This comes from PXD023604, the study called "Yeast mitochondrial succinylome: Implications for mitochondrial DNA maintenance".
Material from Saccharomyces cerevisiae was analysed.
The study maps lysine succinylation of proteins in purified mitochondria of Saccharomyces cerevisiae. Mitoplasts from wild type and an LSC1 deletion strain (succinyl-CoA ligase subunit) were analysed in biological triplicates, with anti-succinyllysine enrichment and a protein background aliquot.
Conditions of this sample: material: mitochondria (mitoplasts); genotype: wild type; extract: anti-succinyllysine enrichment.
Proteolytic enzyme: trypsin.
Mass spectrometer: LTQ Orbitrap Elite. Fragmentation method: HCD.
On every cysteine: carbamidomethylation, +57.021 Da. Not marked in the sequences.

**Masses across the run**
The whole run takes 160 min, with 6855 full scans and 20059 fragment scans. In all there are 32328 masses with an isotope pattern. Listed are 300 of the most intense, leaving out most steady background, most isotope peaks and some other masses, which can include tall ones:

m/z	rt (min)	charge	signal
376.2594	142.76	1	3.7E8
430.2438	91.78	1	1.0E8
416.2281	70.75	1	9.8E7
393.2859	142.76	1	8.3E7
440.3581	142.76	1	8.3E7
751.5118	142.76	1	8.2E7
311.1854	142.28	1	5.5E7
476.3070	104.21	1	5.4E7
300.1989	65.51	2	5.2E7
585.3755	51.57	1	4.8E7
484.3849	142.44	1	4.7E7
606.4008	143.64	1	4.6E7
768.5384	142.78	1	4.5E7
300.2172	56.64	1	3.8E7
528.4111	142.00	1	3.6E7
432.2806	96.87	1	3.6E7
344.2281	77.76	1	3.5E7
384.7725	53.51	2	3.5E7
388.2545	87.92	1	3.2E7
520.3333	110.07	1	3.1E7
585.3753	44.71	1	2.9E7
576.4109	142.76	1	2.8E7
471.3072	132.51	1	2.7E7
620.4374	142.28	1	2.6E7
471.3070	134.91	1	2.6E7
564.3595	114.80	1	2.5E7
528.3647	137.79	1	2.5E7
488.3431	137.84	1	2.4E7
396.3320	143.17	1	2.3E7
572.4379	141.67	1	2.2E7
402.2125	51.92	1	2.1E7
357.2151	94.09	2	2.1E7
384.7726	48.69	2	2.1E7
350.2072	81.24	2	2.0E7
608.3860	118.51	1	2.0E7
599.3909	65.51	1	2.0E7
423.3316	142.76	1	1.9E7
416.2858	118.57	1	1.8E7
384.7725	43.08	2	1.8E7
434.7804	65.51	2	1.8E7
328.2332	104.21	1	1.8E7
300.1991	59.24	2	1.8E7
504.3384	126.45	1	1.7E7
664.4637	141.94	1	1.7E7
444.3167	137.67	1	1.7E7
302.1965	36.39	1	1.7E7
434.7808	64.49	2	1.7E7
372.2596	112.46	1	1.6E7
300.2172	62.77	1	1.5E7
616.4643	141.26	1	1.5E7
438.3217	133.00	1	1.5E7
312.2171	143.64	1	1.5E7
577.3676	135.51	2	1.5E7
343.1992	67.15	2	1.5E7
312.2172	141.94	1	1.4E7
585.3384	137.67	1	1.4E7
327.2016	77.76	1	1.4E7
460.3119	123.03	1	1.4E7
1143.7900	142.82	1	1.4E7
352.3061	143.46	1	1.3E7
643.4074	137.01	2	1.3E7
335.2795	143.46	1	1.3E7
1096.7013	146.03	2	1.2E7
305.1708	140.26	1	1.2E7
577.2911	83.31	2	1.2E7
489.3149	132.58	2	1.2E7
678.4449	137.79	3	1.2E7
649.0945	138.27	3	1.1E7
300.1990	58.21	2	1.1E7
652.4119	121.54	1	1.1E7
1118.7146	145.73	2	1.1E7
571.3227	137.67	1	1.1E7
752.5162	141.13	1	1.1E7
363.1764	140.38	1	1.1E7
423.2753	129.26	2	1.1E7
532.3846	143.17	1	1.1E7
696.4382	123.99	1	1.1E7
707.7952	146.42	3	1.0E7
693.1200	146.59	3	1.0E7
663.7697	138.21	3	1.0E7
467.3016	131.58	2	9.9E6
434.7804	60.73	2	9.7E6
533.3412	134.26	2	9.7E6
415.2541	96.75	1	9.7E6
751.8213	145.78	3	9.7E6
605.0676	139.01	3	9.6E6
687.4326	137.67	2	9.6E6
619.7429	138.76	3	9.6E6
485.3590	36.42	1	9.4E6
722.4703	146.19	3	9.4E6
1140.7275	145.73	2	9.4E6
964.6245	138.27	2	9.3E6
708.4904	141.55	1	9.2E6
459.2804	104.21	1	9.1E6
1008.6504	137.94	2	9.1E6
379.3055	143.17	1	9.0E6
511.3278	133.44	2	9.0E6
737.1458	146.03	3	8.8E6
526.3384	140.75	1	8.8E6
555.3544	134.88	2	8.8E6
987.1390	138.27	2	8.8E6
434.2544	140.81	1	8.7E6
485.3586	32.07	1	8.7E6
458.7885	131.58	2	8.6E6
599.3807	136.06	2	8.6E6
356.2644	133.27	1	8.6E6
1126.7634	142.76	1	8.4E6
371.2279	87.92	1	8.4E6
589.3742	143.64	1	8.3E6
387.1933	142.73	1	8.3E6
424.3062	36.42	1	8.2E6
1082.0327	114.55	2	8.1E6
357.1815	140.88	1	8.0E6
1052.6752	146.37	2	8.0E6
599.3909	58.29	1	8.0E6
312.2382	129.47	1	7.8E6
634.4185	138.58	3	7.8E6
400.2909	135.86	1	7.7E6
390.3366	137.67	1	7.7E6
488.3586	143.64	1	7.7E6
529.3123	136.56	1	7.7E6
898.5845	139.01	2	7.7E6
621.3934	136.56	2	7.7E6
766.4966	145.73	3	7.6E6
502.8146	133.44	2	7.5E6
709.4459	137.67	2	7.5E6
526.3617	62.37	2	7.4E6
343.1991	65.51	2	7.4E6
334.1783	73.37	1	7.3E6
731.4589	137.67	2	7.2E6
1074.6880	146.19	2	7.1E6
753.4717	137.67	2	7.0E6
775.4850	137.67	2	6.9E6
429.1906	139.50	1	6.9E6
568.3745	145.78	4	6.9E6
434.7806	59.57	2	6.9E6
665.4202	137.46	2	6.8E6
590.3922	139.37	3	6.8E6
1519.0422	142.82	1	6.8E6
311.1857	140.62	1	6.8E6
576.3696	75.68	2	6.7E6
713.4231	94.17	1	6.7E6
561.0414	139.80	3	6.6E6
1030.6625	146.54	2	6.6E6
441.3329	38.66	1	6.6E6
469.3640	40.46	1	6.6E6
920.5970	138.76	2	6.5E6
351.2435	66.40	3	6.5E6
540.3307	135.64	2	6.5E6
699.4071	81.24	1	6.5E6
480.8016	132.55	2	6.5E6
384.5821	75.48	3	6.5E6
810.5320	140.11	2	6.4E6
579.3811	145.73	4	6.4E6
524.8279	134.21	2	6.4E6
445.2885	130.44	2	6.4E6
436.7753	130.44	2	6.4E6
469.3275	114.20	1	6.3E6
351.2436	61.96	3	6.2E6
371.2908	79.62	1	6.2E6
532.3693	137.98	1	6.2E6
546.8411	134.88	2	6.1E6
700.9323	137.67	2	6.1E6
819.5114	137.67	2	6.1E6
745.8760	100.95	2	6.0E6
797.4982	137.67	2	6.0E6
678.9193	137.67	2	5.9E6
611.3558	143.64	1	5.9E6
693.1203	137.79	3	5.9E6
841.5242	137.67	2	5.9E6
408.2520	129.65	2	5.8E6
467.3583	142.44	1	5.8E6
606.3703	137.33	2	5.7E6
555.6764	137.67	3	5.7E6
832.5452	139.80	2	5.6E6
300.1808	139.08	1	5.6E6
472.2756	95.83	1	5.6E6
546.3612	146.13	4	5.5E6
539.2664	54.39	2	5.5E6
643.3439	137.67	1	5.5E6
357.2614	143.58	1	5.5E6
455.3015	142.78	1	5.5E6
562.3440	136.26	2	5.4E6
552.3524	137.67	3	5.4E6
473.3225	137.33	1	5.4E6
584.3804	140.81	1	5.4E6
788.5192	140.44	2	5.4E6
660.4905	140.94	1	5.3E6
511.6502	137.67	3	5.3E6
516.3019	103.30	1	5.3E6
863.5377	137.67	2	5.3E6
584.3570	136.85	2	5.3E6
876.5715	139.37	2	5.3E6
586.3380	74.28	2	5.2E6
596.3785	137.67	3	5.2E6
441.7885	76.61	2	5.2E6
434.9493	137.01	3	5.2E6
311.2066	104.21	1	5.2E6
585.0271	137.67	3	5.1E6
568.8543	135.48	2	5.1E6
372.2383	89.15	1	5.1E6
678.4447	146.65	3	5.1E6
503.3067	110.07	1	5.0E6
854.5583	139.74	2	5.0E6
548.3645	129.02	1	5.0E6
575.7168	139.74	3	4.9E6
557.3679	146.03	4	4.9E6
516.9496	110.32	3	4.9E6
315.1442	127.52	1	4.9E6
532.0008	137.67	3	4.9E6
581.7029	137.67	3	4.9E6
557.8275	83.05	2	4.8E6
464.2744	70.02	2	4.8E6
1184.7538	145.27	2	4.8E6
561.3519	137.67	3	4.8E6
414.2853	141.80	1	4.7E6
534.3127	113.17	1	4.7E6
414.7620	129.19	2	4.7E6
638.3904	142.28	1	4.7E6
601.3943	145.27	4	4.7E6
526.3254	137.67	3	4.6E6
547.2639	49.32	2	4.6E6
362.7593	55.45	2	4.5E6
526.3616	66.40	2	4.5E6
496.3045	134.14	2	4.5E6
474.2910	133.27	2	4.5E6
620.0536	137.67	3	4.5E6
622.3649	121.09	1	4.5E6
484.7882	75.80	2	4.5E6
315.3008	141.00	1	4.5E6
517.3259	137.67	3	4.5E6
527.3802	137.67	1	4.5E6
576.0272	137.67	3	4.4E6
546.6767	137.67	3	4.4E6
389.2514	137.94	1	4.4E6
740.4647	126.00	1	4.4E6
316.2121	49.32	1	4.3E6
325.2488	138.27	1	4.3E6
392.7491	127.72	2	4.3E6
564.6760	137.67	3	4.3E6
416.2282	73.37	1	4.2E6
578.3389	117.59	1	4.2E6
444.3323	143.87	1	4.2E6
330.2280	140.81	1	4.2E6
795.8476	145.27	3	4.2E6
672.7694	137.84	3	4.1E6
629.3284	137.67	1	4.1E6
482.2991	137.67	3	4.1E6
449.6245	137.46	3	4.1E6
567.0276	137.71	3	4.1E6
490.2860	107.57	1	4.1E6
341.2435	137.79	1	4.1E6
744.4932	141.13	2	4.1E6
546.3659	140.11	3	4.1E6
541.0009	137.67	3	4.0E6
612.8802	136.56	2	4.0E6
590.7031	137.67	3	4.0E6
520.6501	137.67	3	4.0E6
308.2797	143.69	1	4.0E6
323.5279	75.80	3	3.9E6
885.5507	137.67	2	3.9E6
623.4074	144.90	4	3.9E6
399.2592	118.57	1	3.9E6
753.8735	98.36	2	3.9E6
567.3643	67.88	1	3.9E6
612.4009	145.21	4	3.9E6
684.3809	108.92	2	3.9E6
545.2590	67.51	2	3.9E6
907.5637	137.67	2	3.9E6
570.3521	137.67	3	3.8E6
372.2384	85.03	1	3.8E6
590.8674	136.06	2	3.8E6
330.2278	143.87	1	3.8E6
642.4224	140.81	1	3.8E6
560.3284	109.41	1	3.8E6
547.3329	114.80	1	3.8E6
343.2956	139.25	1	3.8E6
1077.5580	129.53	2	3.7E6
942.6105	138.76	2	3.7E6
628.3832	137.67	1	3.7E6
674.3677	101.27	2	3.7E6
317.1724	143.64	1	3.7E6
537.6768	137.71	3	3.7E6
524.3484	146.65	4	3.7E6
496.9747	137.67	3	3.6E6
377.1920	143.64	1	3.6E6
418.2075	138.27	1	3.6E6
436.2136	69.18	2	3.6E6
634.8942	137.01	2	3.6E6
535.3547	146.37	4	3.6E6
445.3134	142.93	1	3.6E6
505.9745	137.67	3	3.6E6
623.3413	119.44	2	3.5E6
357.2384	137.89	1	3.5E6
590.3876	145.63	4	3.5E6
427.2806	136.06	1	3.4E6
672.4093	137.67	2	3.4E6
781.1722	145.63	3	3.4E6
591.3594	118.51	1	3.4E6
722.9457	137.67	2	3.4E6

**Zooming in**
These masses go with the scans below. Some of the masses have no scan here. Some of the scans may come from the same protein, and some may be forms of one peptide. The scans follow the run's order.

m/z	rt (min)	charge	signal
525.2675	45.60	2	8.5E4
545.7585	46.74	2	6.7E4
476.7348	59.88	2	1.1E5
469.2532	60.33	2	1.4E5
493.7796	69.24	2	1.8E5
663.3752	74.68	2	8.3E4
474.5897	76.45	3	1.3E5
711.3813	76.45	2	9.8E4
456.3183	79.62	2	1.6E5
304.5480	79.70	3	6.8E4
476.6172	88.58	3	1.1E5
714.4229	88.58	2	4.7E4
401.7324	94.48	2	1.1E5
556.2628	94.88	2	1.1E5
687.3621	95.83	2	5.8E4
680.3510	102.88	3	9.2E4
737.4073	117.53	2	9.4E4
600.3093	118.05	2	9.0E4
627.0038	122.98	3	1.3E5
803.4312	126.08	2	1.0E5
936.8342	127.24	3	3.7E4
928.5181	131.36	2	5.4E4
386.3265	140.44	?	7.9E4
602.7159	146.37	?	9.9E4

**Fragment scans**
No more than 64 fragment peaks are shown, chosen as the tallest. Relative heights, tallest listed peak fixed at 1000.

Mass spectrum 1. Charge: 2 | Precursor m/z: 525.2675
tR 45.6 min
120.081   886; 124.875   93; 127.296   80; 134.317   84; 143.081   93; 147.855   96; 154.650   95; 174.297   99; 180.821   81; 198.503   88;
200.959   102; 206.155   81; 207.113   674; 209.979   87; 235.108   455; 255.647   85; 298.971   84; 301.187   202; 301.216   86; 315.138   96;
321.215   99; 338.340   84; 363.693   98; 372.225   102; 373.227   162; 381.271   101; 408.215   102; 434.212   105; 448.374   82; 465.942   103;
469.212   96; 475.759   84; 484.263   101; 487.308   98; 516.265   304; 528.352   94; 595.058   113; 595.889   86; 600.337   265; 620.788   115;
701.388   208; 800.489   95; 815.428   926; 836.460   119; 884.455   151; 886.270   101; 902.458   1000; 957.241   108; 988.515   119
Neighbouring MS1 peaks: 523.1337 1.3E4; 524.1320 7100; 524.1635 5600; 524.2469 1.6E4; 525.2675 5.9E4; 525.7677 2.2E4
Candidates, best first:
  FSNTK[Succinyl]AGPK, probability 0.98
Protein: L-lactate dehydrogenase (cytochrome) (CYB2, P00175)
Peaks accounted for:
- y3, 301.187
- y4, 372.225
- y5, 600.337
- y6, 701.388
- y7, 815.428
- y7^2, 408.215
- y8, 902.458
- b2, 235.108
- y8-H2O, 884.455
- a2, 207.113
- precursor-H2O^2, 516.265
- immonium F, 120.081

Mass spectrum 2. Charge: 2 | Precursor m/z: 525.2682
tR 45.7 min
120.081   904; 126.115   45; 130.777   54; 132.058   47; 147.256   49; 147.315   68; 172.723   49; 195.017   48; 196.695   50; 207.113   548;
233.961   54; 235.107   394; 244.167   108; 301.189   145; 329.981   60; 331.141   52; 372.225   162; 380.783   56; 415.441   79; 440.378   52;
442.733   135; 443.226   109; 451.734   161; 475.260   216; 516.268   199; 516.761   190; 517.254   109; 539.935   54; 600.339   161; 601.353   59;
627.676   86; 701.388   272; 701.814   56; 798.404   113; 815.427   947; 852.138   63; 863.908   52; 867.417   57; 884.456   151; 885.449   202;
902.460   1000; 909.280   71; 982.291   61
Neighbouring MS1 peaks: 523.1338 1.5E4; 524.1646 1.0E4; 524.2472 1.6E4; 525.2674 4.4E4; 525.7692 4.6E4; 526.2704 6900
Same precursor as scan 1 and at about the same time. Shared peaks include scan 1's b2, y3, y4, y5, y6, y7 and y8.
Candidates, best first:
  FSNTK[Succinyl]AGPK, probability 0.99
Protein: L-lactate dehydrogenase (cytochrome) (CYB2, P00175)
Peaks accounted for:
- y2, 244.167
- y3, 301.189
- y4, 372.225
- y5, 600.339
- y6, 701.388
- y7, 815.427
- y8, 902.460
- y8^2, 451.734
- b2, 235.107
- y7-NH3, 798.404
- y8-H2O, 884.456
- y8-H2O^2, 442.733
- y8-NH3^2, 443.226
- b3-H2O, 331.141
- a2, 207.113
- precursor-H2O^2, 516.268
- precursor-NH3^2, 516.761
- immonium F, 120.081

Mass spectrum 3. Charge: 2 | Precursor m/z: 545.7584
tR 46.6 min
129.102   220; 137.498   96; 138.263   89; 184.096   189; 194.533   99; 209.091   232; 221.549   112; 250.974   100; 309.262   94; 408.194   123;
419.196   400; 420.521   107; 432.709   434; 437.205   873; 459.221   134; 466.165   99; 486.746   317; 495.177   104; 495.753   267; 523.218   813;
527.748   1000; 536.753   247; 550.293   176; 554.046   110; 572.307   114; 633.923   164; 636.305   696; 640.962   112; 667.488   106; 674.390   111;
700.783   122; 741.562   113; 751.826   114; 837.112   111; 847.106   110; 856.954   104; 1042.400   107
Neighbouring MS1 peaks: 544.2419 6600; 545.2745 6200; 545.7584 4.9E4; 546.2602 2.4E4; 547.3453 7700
Candidates, best first:
  EPK[Succinyl]LDM[Oxidation]NK, probability 0.90
Protein: L-lactate dehydrogenase (cytochrome) (CYB2, P00175)
Peaks accounted for:
- y3, 408.194
- y4, 523.218
- y5, 636.305
- y6^2, 432.709
- y1-H2O, 129.102
- y4-CH4SO, 459.221
- y5-CH4SO, 572.307
- b2-H2O, 209.091
- b3-H2O, 437.205
- b4-H2O, 550.293
- precursor-H2O^2, 536.753

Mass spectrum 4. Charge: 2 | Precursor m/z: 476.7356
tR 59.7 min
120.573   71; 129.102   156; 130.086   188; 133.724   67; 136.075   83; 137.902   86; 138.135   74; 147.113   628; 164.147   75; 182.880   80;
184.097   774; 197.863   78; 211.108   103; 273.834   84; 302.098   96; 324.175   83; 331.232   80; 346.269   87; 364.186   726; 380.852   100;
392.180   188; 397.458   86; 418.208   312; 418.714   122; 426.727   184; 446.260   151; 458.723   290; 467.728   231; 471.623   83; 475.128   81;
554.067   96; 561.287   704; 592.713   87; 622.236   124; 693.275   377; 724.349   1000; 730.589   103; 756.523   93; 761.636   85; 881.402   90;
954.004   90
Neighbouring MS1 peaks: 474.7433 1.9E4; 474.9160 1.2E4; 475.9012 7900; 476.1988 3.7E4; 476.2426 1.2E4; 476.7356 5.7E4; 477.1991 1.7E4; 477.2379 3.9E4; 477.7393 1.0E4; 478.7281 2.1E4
Candidates, best first:
  K[Succinyl]YDDAIK, probability 0.99
Protein: Mitochondrial import receptor subunit TOM70 (TOM70, P07213)
Peaks accounted for:
- y1, 147.113
- y3, 331.232
- y4, 446.260
- y5, 561.287
- y6, 724.349
- b2, 392.180
- b4, 622.236
- b5, 693.275
- y1-H2O, 129.102
- y1-NH3, 130.086
- a2, 364.186
- precursor-H2O^2, 467.728
- internal DDA, 302.098
- immonium Y, 136.075

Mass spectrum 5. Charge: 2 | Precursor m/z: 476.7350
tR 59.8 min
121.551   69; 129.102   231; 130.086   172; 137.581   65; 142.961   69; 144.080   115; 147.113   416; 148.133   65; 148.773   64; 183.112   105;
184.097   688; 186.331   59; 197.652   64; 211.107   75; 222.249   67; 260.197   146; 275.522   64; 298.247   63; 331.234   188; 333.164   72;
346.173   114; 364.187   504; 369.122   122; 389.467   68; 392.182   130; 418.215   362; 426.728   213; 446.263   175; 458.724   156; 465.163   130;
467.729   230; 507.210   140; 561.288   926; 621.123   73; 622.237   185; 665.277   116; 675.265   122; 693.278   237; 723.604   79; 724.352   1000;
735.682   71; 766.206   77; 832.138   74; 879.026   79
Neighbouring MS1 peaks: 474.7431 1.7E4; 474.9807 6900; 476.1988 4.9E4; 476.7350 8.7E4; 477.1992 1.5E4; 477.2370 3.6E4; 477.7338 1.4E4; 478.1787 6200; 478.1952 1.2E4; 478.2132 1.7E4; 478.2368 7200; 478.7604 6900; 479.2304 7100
The same precursor as scan 4 and at about the same time. Shared peaks include scan 4's b2, b4, b5, y1, y3, y4, y5 and y6.
Candidates, best first:
  K[Succinyl]YDDAIK, probability 0.99
Protein: Mitochondrial import receptor subunit TOM70 (TOM70, P07213)
Peaks accounted for:
- y1, 147.113
- y2, 260.197
- y3, 331.234
- y4, 446.263
- y5, 561.288
- y6, 724.352
- b2, 392.182
- b3, 507.210
- b4, 622.237
- b5, 693.278
- y1-H2O, 129.102
- y1-NH3, 130.086
- b5-H2O, 675.265
- a2, 364.187
- a5, 665.277
- precursor-H2O^2, 467.729
- internal YDDA, 465.163

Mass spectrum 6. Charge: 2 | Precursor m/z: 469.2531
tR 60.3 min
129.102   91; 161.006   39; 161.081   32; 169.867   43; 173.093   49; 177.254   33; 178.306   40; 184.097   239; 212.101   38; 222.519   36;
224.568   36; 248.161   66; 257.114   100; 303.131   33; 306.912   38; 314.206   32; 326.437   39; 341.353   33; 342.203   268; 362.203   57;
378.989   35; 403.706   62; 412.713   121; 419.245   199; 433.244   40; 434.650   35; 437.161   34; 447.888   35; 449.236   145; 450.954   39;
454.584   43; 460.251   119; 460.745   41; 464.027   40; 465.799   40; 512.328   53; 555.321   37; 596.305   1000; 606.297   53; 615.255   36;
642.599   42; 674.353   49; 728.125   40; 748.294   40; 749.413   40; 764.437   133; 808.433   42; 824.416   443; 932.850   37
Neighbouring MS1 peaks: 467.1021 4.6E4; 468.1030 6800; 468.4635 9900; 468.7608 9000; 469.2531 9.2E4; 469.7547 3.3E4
Candidates, best first:
  LK[Succinyl]FSNTK, probability 0.90
Protein: L-lactate dehydrogenase (cytochrome) (CYB2, P00175)
Peaks accounted for:
- y2, 248.161
- y3, 362.203
- y4, 449.236
- y5, 596.305
- y6, 824.416
- y6^2, 412.713
- b2, 342.203
- y1-H2O, 129.102
- y6-H2O^2, 403.706
- a2, 314.206
- precursor-H2O^2, 460.251
- precursor-NH3^2, 460.745
- internal SNT, 303.131

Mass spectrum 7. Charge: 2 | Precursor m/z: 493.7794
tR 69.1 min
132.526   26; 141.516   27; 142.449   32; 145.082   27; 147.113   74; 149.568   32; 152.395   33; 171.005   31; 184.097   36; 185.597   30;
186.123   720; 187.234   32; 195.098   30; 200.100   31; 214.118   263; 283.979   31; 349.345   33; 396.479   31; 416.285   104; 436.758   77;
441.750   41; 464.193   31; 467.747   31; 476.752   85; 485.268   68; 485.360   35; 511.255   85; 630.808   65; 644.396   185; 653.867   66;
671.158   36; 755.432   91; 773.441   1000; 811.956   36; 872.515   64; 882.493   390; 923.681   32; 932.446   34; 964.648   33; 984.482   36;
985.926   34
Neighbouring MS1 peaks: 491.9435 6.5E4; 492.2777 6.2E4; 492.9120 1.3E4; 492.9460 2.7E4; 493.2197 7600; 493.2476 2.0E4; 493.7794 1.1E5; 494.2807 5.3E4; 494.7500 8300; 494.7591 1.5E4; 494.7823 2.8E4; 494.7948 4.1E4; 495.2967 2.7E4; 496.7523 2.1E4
Candidates, best first:
  NVEK[Succinyl]LGVK, probability 0.80
Protein: L-lactate dehydrogenase (cytochrome) (CYB2, P00175), if the peptide is right
Peaks accounted for:
- y1, 147.113
- y4, 416.285
- y5, 644.396
- y6, 773.441
- y7, 872.515
- y7^2, 436.758
- b2, 214.118
- y6-H2O, 755.432
- a2, 186.123
- precursor-NH3^2, 485.268

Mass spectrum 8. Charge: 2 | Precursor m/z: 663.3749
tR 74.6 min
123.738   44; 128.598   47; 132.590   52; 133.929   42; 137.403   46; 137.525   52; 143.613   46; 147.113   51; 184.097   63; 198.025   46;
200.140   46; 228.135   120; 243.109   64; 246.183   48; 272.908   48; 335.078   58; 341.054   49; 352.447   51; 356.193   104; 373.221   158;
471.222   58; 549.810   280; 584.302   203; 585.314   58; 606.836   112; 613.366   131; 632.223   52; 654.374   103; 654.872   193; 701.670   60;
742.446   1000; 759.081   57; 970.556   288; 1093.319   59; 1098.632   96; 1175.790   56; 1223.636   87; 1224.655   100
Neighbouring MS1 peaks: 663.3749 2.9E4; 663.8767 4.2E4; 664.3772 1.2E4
Candidates, best first:
  LNQK[Succinyl]PVNSVVK, probability 0.99
Protein: NADH kinase POS5, mitochondrial (POS5, Q06892)
Peaks accounted for:
- y1, 147.113
- y2, 246.183
- y7, 742.446
- y8, 970.556
- y9^2, 549.810
- y10^2, 606.836
- b2, 228.135
- b3, 356.193
- b4, 584.302
- a2, 200.140
- precursor-H2O^2, 654.374
- precursor-NH3^2, 654.872
- internal NQ, 243.109
- internal NQK[Succinyl], 471.222

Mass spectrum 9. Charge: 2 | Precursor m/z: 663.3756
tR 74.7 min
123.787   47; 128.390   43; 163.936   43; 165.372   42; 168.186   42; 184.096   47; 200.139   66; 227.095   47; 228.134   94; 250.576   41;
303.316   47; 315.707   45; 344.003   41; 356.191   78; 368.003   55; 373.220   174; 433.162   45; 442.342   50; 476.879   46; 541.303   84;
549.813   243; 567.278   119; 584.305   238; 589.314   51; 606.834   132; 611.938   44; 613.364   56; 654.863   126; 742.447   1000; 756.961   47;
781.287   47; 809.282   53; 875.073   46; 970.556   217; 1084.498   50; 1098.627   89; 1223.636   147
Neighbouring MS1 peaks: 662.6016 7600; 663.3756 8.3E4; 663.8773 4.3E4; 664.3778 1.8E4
Same precursor as scan 8 and at about the same time. Shared peaks include that scan's b2, b3, b4, y7, y8, y9^2 and y10^2.
Candidates, best first:
  LNQK[Succinyl]PVNSVVK, probability 0.90
Protein: NADH kinase POS5, mitochondrial (POS5, Q06892)
Peaks accounted for:
- y7, 742.447
- y8, 970.556
- y9, 1098.627
- y9^2, 549.813
- y10^2, 606.834
- b2, 228.134
- b3, 356.191
- b4, 584.305
- y9-NH3^2, 541.303
- b4-NH3, 567.278
- a2, 200.139
- precursor-NH3^2, 654.863

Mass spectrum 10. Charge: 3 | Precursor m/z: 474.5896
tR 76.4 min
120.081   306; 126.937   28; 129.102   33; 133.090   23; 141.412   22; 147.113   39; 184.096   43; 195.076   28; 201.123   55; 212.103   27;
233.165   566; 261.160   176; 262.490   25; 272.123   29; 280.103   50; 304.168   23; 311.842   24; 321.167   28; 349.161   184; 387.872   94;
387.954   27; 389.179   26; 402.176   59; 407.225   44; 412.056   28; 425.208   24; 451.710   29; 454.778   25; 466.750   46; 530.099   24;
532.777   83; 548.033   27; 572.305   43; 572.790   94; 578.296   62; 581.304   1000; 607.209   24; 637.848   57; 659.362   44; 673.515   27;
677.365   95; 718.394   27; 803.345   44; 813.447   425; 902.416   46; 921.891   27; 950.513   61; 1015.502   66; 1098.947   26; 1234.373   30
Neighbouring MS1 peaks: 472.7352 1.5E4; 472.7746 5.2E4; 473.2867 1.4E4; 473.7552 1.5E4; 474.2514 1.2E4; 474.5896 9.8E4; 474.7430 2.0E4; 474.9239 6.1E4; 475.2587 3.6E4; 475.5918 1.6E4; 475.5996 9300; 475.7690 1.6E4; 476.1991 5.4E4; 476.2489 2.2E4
Candidates, best first:
  FLPNHPGGQDVIK, probability 0.99
Protein: L-lactate dehydrogenase (cytochrome) (CYB2, P00175)
Peaks accounted for:
- y1, 147.113
- y8, 813.447
- y8^2, 407.225
- y9, 950.513
- y10^2, 532.777
- y11^2, 581.304
- y11^3, 387.872
- y12^2, 637.848
- b2, 261.160
- y1-H2O, 129.102
- y9-H2O^2, 466.750
- a2, 233.165
- internal PN, 212.103
- internal PNH, 349.161
- immonium F, 120.081

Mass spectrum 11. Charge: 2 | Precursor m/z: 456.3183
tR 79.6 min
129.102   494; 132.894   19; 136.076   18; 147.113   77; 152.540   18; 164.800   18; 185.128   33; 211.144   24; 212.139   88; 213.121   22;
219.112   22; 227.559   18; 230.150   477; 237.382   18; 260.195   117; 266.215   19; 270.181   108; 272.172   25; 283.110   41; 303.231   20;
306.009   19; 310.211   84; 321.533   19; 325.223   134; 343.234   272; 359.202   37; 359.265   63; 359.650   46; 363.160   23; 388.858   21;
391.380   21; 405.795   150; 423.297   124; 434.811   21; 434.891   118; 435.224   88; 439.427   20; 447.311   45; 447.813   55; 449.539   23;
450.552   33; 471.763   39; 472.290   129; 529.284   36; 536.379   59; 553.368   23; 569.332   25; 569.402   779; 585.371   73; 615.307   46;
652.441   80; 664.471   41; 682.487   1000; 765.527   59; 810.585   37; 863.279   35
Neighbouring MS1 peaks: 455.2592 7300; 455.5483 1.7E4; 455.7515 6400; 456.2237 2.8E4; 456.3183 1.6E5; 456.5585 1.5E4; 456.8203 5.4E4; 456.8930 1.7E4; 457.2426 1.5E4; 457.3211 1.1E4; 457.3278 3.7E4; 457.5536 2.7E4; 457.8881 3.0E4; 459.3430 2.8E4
Candidates, best first:
  TKLPIVIK, probability 0.99
Protein: L-lactate dehydrogenase (cytochrome) (CYB2, P00175)
Peaks accounted for:
- y1, 147.113
- y2, 260.195
- y3, 359.265
- y5, 569.402
- y6, 682.487
- y7, 810.585
- y7^2, 405.795
- b2, 230.150
- b3, 343.234
- b5, 553.368
- b6, 652.441
- b7, 765.527
- y1-H2O, 129.102
- b2-H2O, 212.139
- b2-NH3, 213.121
- b3-H2O, 325.223
- precursor-H2O^2, 447.311
- internal LP, 211.144
- internal PIV, 310.211
- internal LPIV, 423.297

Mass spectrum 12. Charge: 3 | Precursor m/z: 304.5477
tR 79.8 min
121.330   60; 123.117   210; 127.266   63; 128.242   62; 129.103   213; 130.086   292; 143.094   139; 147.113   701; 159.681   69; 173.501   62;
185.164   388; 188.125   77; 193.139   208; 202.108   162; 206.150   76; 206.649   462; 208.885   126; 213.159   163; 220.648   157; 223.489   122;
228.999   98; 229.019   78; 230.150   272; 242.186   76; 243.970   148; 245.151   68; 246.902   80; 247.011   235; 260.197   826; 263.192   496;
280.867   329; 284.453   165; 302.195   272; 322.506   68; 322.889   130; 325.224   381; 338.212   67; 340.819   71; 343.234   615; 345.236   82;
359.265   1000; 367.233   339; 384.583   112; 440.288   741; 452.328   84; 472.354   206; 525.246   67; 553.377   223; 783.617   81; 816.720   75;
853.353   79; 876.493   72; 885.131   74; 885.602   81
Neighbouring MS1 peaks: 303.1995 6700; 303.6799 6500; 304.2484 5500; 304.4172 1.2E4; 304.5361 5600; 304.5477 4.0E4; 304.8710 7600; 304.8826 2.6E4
The same neutral mass as scan 11, at another charge and at about the same time. The peaks in common include scan 11's b2, b3, b5, y1, y2 and y3.
Candidates, best first:
  TKLPIVIK, probability 0.99
Protein: L-lactate dehydrogenase (cytochrome) (CYB2, P00175)
Peaks accounted for:
- y1, 147.113
- y2, 260.197
- y3, 359.265
- y4, 472.354
- b2, 230.150
- b3, 343.234
- b4, 440.288
- b4^2, 220.648
- b5, 553.377
- y1-H2O, 129.103
- y1-NH3, 130.086
- y2-H2O, 242.186
- b3-H2O, 325.224
- internal IV-CO, 185.164
- internal IV, 213.159

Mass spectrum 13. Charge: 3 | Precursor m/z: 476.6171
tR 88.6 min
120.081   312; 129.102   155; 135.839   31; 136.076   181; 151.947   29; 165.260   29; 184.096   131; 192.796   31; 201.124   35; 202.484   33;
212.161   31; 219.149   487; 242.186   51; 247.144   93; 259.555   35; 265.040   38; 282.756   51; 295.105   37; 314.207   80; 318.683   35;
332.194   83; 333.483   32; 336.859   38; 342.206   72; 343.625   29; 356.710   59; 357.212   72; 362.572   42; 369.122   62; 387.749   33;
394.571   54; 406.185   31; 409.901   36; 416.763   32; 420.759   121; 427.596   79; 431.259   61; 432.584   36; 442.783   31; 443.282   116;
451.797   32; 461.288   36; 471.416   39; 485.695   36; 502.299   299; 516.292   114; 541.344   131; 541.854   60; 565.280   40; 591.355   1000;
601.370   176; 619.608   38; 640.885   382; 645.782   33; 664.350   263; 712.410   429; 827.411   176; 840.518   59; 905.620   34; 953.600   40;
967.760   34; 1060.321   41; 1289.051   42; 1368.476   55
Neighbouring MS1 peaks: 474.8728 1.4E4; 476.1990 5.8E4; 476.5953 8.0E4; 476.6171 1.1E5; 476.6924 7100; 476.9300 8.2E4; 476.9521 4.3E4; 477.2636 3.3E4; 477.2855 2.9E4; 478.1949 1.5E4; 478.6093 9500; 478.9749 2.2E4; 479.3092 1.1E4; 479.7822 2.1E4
Candidates, best first:
  FVK[Succinyl]IKPVNNLR, probability 0.99
Protein: NADH kinase POS5, mitochondrial (POS5, Q06892)
Peaks accounted for:
- y4, 516.292
- y6, 712.410
- y6^2, 356.710
- y7, 840.518
- y7^2, 420.759
- y8, 953.600
- y9^2, 591.355
- y9^3, 394.571
- y10^2, 640.885
- y10^3, 427.596
- b2, 247.144
- a2, 219.149
- internal K[Succinyl]I-CO, 314.207
- internal K[Succinyl]I, 342.206
- immonium F, 120.081
Probable second peptide in the scan: KLYCVYVAVGQK (3+), giving b2 242.186, y3 332.194, y4 431.259, y5 502.299, b4 565.280, y6 601.370, b5 664.350, b6 827.411

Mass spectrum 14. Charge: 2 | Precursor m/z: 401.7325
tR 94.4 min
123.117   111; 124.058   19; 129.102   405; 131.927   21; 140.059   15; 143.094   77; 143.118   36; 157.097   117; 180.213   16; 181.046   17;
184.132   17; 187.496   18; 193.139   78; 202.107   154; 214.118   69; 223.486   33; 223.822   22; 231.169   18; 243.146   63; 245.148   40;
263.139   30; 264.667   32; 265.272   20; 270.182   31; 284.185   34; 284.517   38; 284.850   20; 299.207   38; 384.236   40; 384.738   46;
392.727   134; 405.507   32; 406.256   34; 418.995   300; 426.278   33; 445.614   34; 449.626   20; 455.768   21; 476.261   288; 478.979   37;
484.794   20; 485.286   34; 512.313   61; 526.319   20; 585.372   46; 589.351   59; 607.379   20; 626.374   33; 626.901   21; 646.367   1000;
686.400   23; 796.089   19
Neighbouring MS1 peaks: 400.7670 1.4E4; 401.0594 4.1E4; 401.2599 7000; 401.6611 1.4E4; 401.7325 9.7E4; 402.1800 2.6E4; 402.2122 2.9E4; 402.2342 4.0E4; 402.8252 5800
Candidates, best first:
  GVGLGRPF, probability 0.90
Protein: L-lactate dehydrogenase (cytochrome) (CYB2, P00175)
Peaks accounted for:
- y2, 263.139
- y4, 476.261
- y5, 589.351
- y6, 646.367
- b2, 157.097
- b3, 214.118
- a2, 129.102
- precursor-H2O^2, 392.727
- internal VGL, 270.182
- internal GLGR, 384.236

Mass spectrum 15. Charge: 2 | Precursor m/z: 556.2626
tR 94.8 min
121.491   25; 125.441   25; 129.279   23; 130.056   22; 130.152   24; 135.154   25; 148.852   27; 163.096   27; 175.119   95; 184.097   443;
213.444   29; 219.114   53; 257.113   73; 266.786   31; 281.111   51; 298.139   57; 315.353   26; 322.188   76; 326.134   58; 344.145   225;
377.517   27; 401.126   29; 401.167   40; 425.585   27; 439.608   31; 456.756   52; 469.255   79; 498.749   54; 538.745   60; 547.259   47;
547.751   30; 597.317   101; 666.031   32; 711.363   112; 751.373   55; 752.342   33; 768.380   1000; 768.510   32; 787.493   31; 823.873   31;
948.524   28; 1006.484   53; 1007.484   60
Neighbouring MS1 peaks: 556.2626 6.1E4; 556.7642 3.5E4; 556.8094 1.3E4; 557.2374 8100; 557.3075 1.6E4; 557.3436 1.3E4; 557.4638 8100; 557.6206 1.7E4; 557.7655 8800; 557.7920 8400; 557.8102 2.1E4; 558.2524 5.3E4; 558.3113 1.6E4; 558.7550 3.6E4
Candidates, best first:
  DK[Succinyl]GNQFFR, probability 0.99
Protein: Mitochondrial import receptor subunit TOM70 (TOM70, P07213)
Peaks accounted for:
- y1, 175.119
- y2, 322.188
- y3, 469.255
- y4, 597.317
- y5, 711.363
- y6, 768.380
- y7^2, 498.749
- b2, 344.145
- b3, 401.167
- b2-H2O, 326.134
- precursor-H2O^2, 547.259
- precursor-NH3^2, 547.751

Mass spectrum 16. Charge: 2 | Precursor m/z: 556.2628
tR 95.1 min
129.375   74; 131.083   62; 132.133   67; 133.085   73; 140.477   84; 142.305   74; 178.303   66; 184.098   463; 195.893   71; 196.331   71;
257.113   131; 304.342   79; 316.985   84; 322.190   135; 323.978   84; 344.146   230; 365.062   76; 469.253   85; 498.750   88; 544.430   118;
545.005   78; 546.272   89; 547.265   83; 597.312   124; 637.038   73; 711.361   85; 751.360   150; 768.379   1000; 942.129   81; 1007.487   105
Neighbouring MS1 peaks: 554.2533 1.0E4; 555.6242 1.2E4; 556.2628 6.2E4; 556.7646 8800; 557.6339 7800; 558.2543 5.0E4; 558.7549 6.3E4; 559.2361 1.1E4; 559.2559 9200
The same precursor as scan 15 and at about the same time. The peaks in common include scan 15's b2, y2, y3, y4, y5, y6 and y7^2.
Candidates, best first:
  DK[Succinyl]GNQFFR, probability 0.99
Protein: Mitochondrial import receptor subunit TOM70 (TOM70, P07213)
Peaks accounted for:
- y2, 322.190
- y3, 469.253
- y4, 597.312
- y5, 711.361
- y6, 768.379
- y7^2, 498.750
- b2, 344.146
- y6-NH3, 751.360
- precursor-H2O^2, 547.265

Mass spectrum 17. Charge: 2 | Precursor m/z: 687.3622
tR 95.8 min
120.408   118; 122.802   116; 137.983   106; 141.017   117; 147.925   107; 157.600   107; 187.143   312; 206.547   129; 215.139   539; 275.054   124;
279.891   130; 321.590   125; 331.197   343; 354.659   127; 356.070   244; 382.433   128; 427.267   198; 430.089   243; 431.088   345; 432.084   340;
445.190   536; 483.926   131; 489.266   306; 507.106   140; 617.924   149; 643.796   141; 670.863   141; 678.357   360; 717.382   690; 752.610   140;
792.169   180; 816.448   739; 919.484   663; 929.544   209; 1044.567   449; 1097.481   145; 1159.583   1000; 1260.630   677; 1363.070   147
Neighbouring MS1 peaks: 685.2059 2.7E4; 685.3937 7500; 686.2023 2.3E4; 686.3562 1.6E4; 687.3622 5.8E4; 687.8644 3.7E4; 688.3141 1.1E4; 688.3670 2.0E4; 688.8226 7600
Candidates, best first:
  ITDDLVK[Succinyl]NVEK, probability 0.98
Protein: L-lactate dehydrogenase (cytochrome) (CYB2, P00175)
Peaks accounted for:
- y4, 489.266
- y5, 717.382
- y6, 816.448
- y7, 929.544
- y8, 1044.567
- y9, 1159.583
- y10, 1260.630
- b2, 215.139
- b4, 445.190
- a2, 187.143
- precursor-H2O^2, 678.357

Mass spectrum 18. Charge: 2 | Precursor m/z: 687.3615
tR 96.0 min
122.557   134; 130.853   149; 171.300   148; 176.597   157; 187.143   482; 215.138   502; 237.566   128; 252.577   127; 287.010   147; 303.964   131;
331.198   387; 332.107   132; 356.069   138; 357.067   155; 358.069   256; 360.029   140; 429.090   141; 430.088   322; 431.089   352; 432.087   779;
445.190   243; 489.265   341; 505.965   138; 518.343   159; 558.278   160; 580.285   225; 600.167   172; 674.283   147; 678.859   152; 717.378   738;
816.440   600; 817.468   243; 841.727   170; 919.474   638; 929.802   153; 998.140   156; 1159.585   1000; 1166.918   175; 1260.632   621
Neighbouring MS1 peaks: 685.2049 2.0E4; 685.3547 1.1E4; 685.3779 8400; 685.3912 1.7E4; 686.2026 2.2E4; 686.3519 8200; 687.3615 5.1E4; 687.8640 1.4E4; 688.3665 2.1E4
The same precursor as scan 17 and at about the same time. The peaks in common include scan 17's b2, b4, y4, y5, y6, y9 and y10.
Candidates, best first:
  ITDDLVK[Succinyl]NVEK, probability 0.98
Protein: L-lactate dehydrogenase (cytochrome) (CYB2, P00175)
Peaks accounted for:
- y4, 489.265
- y5, 717.378
- y6, 816.440
- y9, 1159.585
- y9^2, 580.285
- y10, 1260.632
- b2, 215.138
- b4, 445.190
- b5, 558.278
- a2, 187.143
- precursor-NH3^2, 678.859
- internal TDD, 332.107

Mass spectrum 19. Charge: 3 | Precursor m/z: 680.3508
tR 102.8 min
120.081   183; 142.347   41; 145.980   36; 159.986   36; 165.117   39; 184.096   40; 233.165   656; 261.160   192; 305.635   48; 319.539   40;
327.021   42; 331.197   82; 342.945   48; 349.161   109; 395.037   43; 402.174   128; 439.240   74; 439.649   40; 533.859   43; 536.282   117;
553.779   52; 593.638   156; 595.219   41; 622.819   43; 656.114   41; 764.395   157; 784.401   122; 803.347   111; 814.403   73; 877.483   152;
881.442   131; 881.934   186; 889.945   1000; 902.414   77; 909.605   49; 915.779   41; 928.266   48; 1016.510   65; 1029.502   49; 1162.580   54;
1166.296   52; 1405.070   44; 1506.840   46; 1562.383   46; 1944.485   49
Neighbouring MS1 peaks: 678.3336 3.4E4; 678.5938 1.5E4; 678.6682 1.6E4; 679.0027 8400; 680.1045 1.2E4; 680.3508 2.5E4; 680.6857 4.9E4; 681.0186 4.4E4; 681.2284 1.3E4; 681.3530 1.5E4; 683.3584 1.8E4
Against scan 10, the neutral mass is about 617.28 Da heavier. Shared peaks include that scan's b2. Shifted by that mass, divided by the ion's charge: that scan's y1 to 764.395 (y6 here), y11^2 to 889.945 (y16^2 here).
Candidates, best first:
  FLPNHPGGQDVIK[Succinyl]FNAGK, probability 0.85
  FLPNHPGGQDVIKFNAGK[Succinyl], probability 0.05
The peaks do not settle the modification site.
Protein: L-lactate dehydrogenase (cytochrome) (CYB2, P00175)
Fragments explained for the first candidate:
- y5, 536.282
- y6, 764.395
- y7, 877.483
- y7^2, 439.240
- y14^2, 784.401
- y16^2, 889.945
- b2, 261.160
- b11, 1162.580
- y16-NH3^2, 881.442
- a2, 233.165
- internal PNH, 349.161
- immonium F, 120.081

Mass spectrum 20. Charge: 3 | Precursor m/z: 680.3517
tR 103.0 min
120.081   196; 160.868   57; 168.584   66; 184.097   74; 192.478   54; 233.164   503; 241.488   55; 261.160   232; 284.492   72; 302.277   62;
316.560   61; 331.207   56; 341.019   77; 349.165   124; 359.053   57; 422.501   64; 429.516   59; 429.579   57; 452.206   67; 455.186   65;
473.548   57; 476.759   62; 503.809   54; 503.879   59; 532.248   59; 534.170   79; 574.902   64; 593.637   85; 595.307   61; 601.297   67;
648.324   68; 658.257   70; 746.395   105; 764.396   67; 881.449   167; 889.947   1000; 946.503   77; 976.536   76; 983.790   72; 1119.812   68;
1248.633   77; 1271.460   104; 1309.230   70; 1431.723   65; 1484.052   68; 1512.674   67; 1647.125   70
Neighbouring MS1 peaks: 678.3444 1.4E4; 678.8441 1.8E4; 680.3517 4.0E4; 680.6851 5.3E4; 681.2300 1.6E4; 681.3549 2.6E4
The same precursor as scan 19 and at about the same time. A modification may sit on another residue here, which would move the fragments between the two sites. Shared peaks include scan 19's b2, y6 and y16^2.
Candidates, best first:
  FLPNHPGGQDVIKFNAGK[Succinyl], probability 0.50
  FLPNHPGGQDVIK[Succinyl]FNAGK, probability 0.10
The peaks do not settle the modification site.
Protein: L-lactate dehydrogenase (cytochrome) (CYB2, P00175), if the peptide is right
Fragments explained for the first candidate:
- y6, 764.396
- y8, 976.536
- y16^2, 889.947
- y16^3, 593.637
- y17^2, 946.503
- b2, 261.160
- b10^2, 532.248
- a2, 233.164
- internal PNH, 349.165
- internal PGGQD, 455.186
- immonium F, 120.081

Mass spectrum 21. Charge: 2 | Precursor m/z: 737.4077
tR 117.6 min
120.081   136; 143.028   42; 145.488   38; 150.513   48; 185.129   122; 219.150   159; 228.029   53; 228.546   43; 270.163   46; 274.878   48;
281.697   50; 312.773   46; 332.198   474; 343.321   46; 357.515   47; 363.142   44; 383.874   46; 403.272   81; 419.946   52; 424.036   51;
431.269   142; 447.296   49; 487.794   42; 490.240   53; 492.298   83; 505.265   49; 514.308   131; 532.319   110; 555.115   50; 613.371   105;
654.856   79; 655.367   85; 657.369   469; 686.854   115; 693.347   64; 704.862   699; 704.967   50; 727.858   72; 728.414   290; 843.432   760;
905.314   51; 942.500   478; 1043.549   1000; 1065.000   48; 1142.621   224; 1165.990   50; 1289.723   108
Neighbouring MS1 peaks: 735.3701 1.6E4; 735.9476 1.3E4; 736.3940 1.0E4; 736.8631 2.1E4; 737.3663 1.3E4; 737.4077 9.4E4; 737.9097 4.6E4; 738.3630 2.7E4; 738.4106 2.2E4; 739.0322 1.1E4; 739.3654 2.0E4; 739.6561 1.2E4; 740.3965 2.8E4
Candidates, best first:
  ALFVTVDAPSLGQR, probability 0.99
Protein: L-lactate dehydrogenase (cytochrome) (CYB2, P00175)
Peaks accounted for:
- y6, 657.369
- y7, 728.414
- y8, 843.432
- y9, 942.500
- y10, 1043.549
- y11, 1142.621
- b2, 185.129
- b3, 332.198
- b4, 431.269
- b5, 532.319
- b5-H2O, 514.308
- b6-H2O, 613.371
- a4, 403.272
- immonium F, 120.081

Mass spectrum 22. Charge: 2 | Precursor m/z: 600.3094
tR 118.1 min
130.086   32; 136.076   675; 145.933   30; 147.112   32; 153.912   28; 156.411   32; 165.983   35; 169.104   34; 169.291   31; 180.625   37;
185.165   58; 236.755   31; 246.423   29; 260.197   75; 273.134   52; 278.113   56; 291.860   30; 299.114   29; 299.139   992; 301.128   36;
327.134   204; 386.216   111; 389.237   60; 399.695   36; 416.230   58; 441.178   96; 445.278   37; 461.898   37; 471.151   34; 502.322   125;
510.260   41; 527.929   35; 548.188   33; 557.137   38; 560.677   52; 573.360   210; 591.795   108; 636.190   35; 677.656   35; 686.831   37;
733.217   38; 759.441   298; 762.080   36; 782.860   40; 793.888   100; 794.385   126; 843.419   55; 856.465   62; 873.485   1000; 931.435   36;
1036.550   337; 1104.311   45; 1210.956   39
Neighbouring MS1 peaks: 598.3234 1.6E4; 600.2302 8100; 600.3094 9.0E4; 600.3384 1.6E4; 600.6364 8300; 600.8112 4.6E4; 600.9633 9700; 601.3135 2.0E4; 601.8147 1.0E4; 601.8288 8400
Candidates, best first:
  YYNWALELK, probability 0.99
Protein: Mitochondrial import receptor subunit TOM70 (TOM70, P07213)
Peaks accounted for:
- y1, 147.112
- y2, 260.197
- y3, 389.237
- y4, 502.322
- y5, 573.360
- y6, 759.441
- y7, 873.485
- y8, 1036.550
- b2, 327.134
- b3, 441.178
- y1-NH3, 130.086
- y7-NH3, 856.465
- y8-NH3^2, 510.260
- a2, 299.139
- precursor-NH3^2, 591.795
- internal NW-CO, 273.134
- internal YN, 278.113
- internal NW, 301.128
- immonium Y, 136.076

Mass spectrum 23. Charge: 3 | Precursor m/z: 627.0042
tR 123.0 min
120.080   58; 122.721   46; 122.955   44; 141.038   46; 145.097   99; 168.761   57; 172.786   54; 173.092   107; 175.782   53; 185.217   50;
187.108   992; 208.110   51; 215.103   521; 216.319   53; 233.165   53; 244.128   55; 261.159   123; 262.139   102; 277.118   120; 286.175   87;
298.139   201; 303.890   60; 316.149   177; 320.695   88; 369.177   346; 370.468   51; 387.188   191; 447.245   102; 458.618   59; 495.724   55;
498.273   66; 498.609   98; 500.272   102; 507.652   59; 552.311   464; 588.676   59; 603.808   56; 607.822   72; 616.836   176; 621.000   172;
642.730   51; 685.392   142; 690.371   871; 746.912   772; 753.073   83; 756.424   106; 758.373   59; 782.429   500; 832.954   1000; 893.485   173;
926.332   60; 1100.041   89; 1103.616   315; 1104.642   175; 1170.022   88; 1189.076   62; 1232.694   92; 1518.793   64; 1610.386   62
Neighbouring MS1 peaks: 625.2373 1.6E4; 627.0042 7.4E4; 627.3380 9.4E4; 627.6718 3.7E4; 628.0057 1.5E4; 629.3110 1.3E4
Candidates, best first:
  DVTAIFEPLHAPNVIDK, probability 0.99
Protein: L-lactate dehydrogenase (cytochrome) (CYB2, P00175)
Peaks accounted for:
- y2, 262.139
- y6, 685.392
- y7, 756.424
- y8, 893.485
- y8^2, 447.245
- y10, 1103.616
- y10^2, 552.311
- y11^2, 616.836
- y12^2, 690.371
- y13^2, 746.912
- y14^2, 782.429
- y15^2, 832.954
- b2, 215.103
- b3, 316.149
- b4, 387.188
- b5, 500.272
- y2-H2O, 244.128
- b3-H2O, 298.139
- b4-H2O, 369.177
- b7-H2O, 758.373
- a2, 187.108
- precursor-H2O^3, 621.000
- internal TA-CO, 145.097
- internal TA, 173.092
- internal IF-CO, 233.165
- internal IF, 261.159
- internal FE, 277.118
- internal TAI, 286.175
- immonium F, 120.080

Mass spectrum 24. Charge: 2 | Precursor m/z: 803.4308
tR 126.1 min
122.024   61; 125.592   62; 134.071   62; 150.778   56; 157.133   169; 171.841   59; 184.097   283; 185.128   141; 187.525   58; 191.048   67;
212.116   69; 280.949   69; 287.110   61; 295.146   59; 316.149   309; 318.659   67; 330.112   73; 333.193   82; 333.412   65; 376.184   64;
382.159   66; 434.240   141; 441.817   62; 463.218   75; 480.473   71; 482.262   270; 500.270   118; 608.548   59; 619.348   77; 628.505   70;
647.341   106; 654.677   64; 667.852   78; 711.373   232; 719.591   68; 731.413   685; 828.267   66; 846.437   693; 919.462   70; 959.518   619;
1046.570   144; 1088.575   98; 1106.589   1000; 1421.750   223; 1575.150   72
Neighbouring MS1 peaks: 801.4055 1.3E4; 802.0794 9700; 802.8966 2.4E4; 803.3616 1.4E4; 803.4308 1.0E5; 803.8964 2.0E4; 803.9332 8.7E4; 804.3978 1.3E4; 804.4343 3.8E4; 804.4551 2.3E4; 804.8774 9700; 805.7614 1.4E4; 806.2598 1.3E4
Candidates, best first:
  ALSK[Succinyl]FIDPSLTWK, probability 0.99
Protein: L-lactate dehydrogenase (cytochrome) (CYB2, P00175)
Peaks accounted for:
- y2, 333.193
- y3, 434.240
- y6, 731.413
- y7, 846.437
- y8, 959.518
- y9, 1106.589
- y10^2, 667.852
- y11, 1421.750
- y11^2, 711.373
- b2, 185.128
- b4, 500.270
- b5, 647.341
- y9-H2O, 1088.575
- b4-H2O, 482.262
- a2, 157.133
- a5, 619.348
- internal SK[Succinyl], 316.149
- internal SK[Succinyl]F, 463.218

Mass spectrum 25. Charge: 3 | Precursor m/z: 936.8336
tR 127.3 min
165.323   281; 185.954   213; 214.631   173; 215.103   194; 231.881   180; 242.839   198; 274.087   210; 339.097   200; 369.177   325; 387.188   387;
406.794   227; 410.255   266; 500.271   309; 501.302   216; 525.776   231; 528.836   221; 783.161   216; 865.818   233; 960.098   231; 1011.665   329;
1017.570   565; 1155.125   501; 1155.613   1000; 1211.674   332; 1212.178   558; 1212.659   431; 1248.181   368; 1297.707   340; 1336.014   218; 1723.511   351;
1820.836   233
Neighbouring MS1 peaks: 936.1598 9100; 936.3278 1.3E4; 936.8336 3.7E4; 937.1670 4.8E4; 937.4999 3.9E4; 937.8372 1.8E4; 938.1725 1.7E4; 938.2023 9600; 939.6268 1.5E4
Relative to scan 23, this peptide measures about 929.49 Da heavier. Shared peaks include that scan's b2, b4 and b5. Moved by the same mass, divided by the ion's charge: scan 23's y12^2 to 1155.125 (y19^2 here), y13^2 to 1211.674 (y20^2 here), y15^2 to 1297.707 (y22^2 here).
Candidates, best first:
  DVTAIFEPLHAPNVIDK[Succinyl]YIAPEKK, probability 0.60
Protein: L-lactate dehydrogenase (cytochrome) (CYB2, P00175), if the peptide is right
Peaks accounted for:
- y4, 501.302
- y19^2, 1155.125
- y20^2, 1211.674
- y22^2, 1297.707
- b2, 215.103
- b4, 387.188
- b5, 500.271
- b4-H2O, 369.177
- y20^2 isotope, 1212.178

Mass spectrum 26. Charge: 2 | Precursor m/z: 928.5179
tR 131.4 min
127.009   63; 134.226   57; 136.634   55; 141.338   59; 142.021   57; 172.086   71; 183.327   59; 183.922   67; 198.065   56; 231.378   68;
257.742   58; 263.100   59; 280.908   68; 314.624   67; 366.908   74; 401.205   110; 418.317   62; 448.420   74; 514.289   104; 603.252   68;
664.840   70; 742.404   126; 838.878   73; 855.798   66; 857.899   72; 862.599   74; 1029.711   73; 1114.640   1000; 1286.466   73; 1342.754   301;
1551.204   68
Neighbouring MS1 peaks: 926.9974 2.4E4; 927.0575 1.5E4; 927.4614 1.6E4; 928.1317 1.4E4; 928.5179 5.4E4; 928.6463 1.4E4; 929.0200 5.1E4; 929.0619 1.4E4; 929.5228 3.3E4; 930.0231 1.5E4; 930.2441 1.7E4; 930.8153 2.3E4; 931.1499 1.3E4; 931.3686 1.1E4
Candidates, best first:
  SIAELK[Succinyl]PDLLDLSTLK, probability 0.40
Protein: L-lactate dehydrogenase (cytochrome) (CYB2, P00175), if the peptide is right
Peaks accounted for:
- y10, 1114.640
- y11, 1342.754
- b4, 401.205
- b5, 514.289
- b6, 742.404

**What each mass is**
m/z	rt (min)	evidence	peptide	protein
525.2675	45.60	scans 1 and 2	FSNTK[Succinyl]AGPK	CYB2
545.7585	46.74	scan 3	EPK[Succinyl]LDM[Oxidation]NK	CYB2
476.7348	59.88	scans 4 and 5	K[Succinyl]YDDAIK	TOM70
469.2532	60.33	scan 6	LK[Succinyl]FSNTK	CYB2
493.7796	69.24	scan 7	NVEK[Succinyl]LGVK (uncertain)	CYB2, if the peptide is right
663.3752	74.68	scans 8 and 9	LNQK[Succinyl]PVNSVVK	POS5
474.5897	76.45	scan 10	FLPNHPGGQDVIK	CYB2
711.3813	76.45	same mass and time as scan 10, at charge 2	FLPNHPGGQDVIK	CYB2
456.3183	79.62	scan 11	TKLPIVIK	CYB2
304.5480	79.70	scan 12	TKLPIVIK	CYB2
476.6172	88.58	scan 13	FVK[Succinyl]IKPVNNLR	POS5
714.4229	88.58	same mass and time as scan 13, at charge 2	FVK[Succinyl]IKPVNNLR	POS5
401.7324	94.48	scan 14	GVGLGRPF	CYB2
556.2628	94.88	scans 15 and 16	DK[Succinyl]GNQFFR	TOM70
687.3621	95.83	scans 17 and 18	ITDDLVK[Succinyl]NVEK	CYB2
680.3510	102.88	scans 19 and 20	FLPNHPGGQDVIK[Succinyl]FNAGK (site uncertain)	CYB2
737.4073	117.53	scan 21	ALFVTVDAPSLGQR	CYB2
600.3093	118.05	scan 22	YYNWALELK	TOM70
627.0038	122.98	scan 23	DVTAIFEPLHAPNVIDK	CYB2
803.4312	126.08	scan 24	ALSK[Succinyl]FIDPSLTWK	CYB2
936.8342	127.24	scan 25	DVTAIFEPLHAPNVIDK[Succinyl]YIAPEKK (uncertain)	CYB2, if the peptide is right
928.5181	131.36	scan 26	SIAELK[Succinyl]PDLLDLSTLK (only a guess)	CYB2, if the peptide is right
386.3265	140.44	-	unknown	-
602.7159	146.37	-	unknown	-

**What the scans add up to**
- Scans 1, 2, 3, 6, 10, 11, 12, 14, 17, 18, 19, 21, 23 and 24: 11 peptides of L-lactate dehydrogenase (cytochrome) (CYB2, P00175). These scans cover residues 81-88, 119-153, 341-351, 356-369, 375-385, 401-413, 422-429 and 508-515 of its 591 residues. Scans 7, 20, 25 and 26 may belong here too.
- Scans 4, 5, 15, 16 and 22: 3 peptides of Mitochondrial import receptor subunit TOM70 (TOM70, P07213). These scans cover residues 104-111 and 114-129 of its 617 residues.
- Scans 8, 9 and 13: 2 peptides of NADH kinase POS5, mitochondrial (POS5, Q06892). These scans cover residues 33-43 and 316-326 of its 414 residues.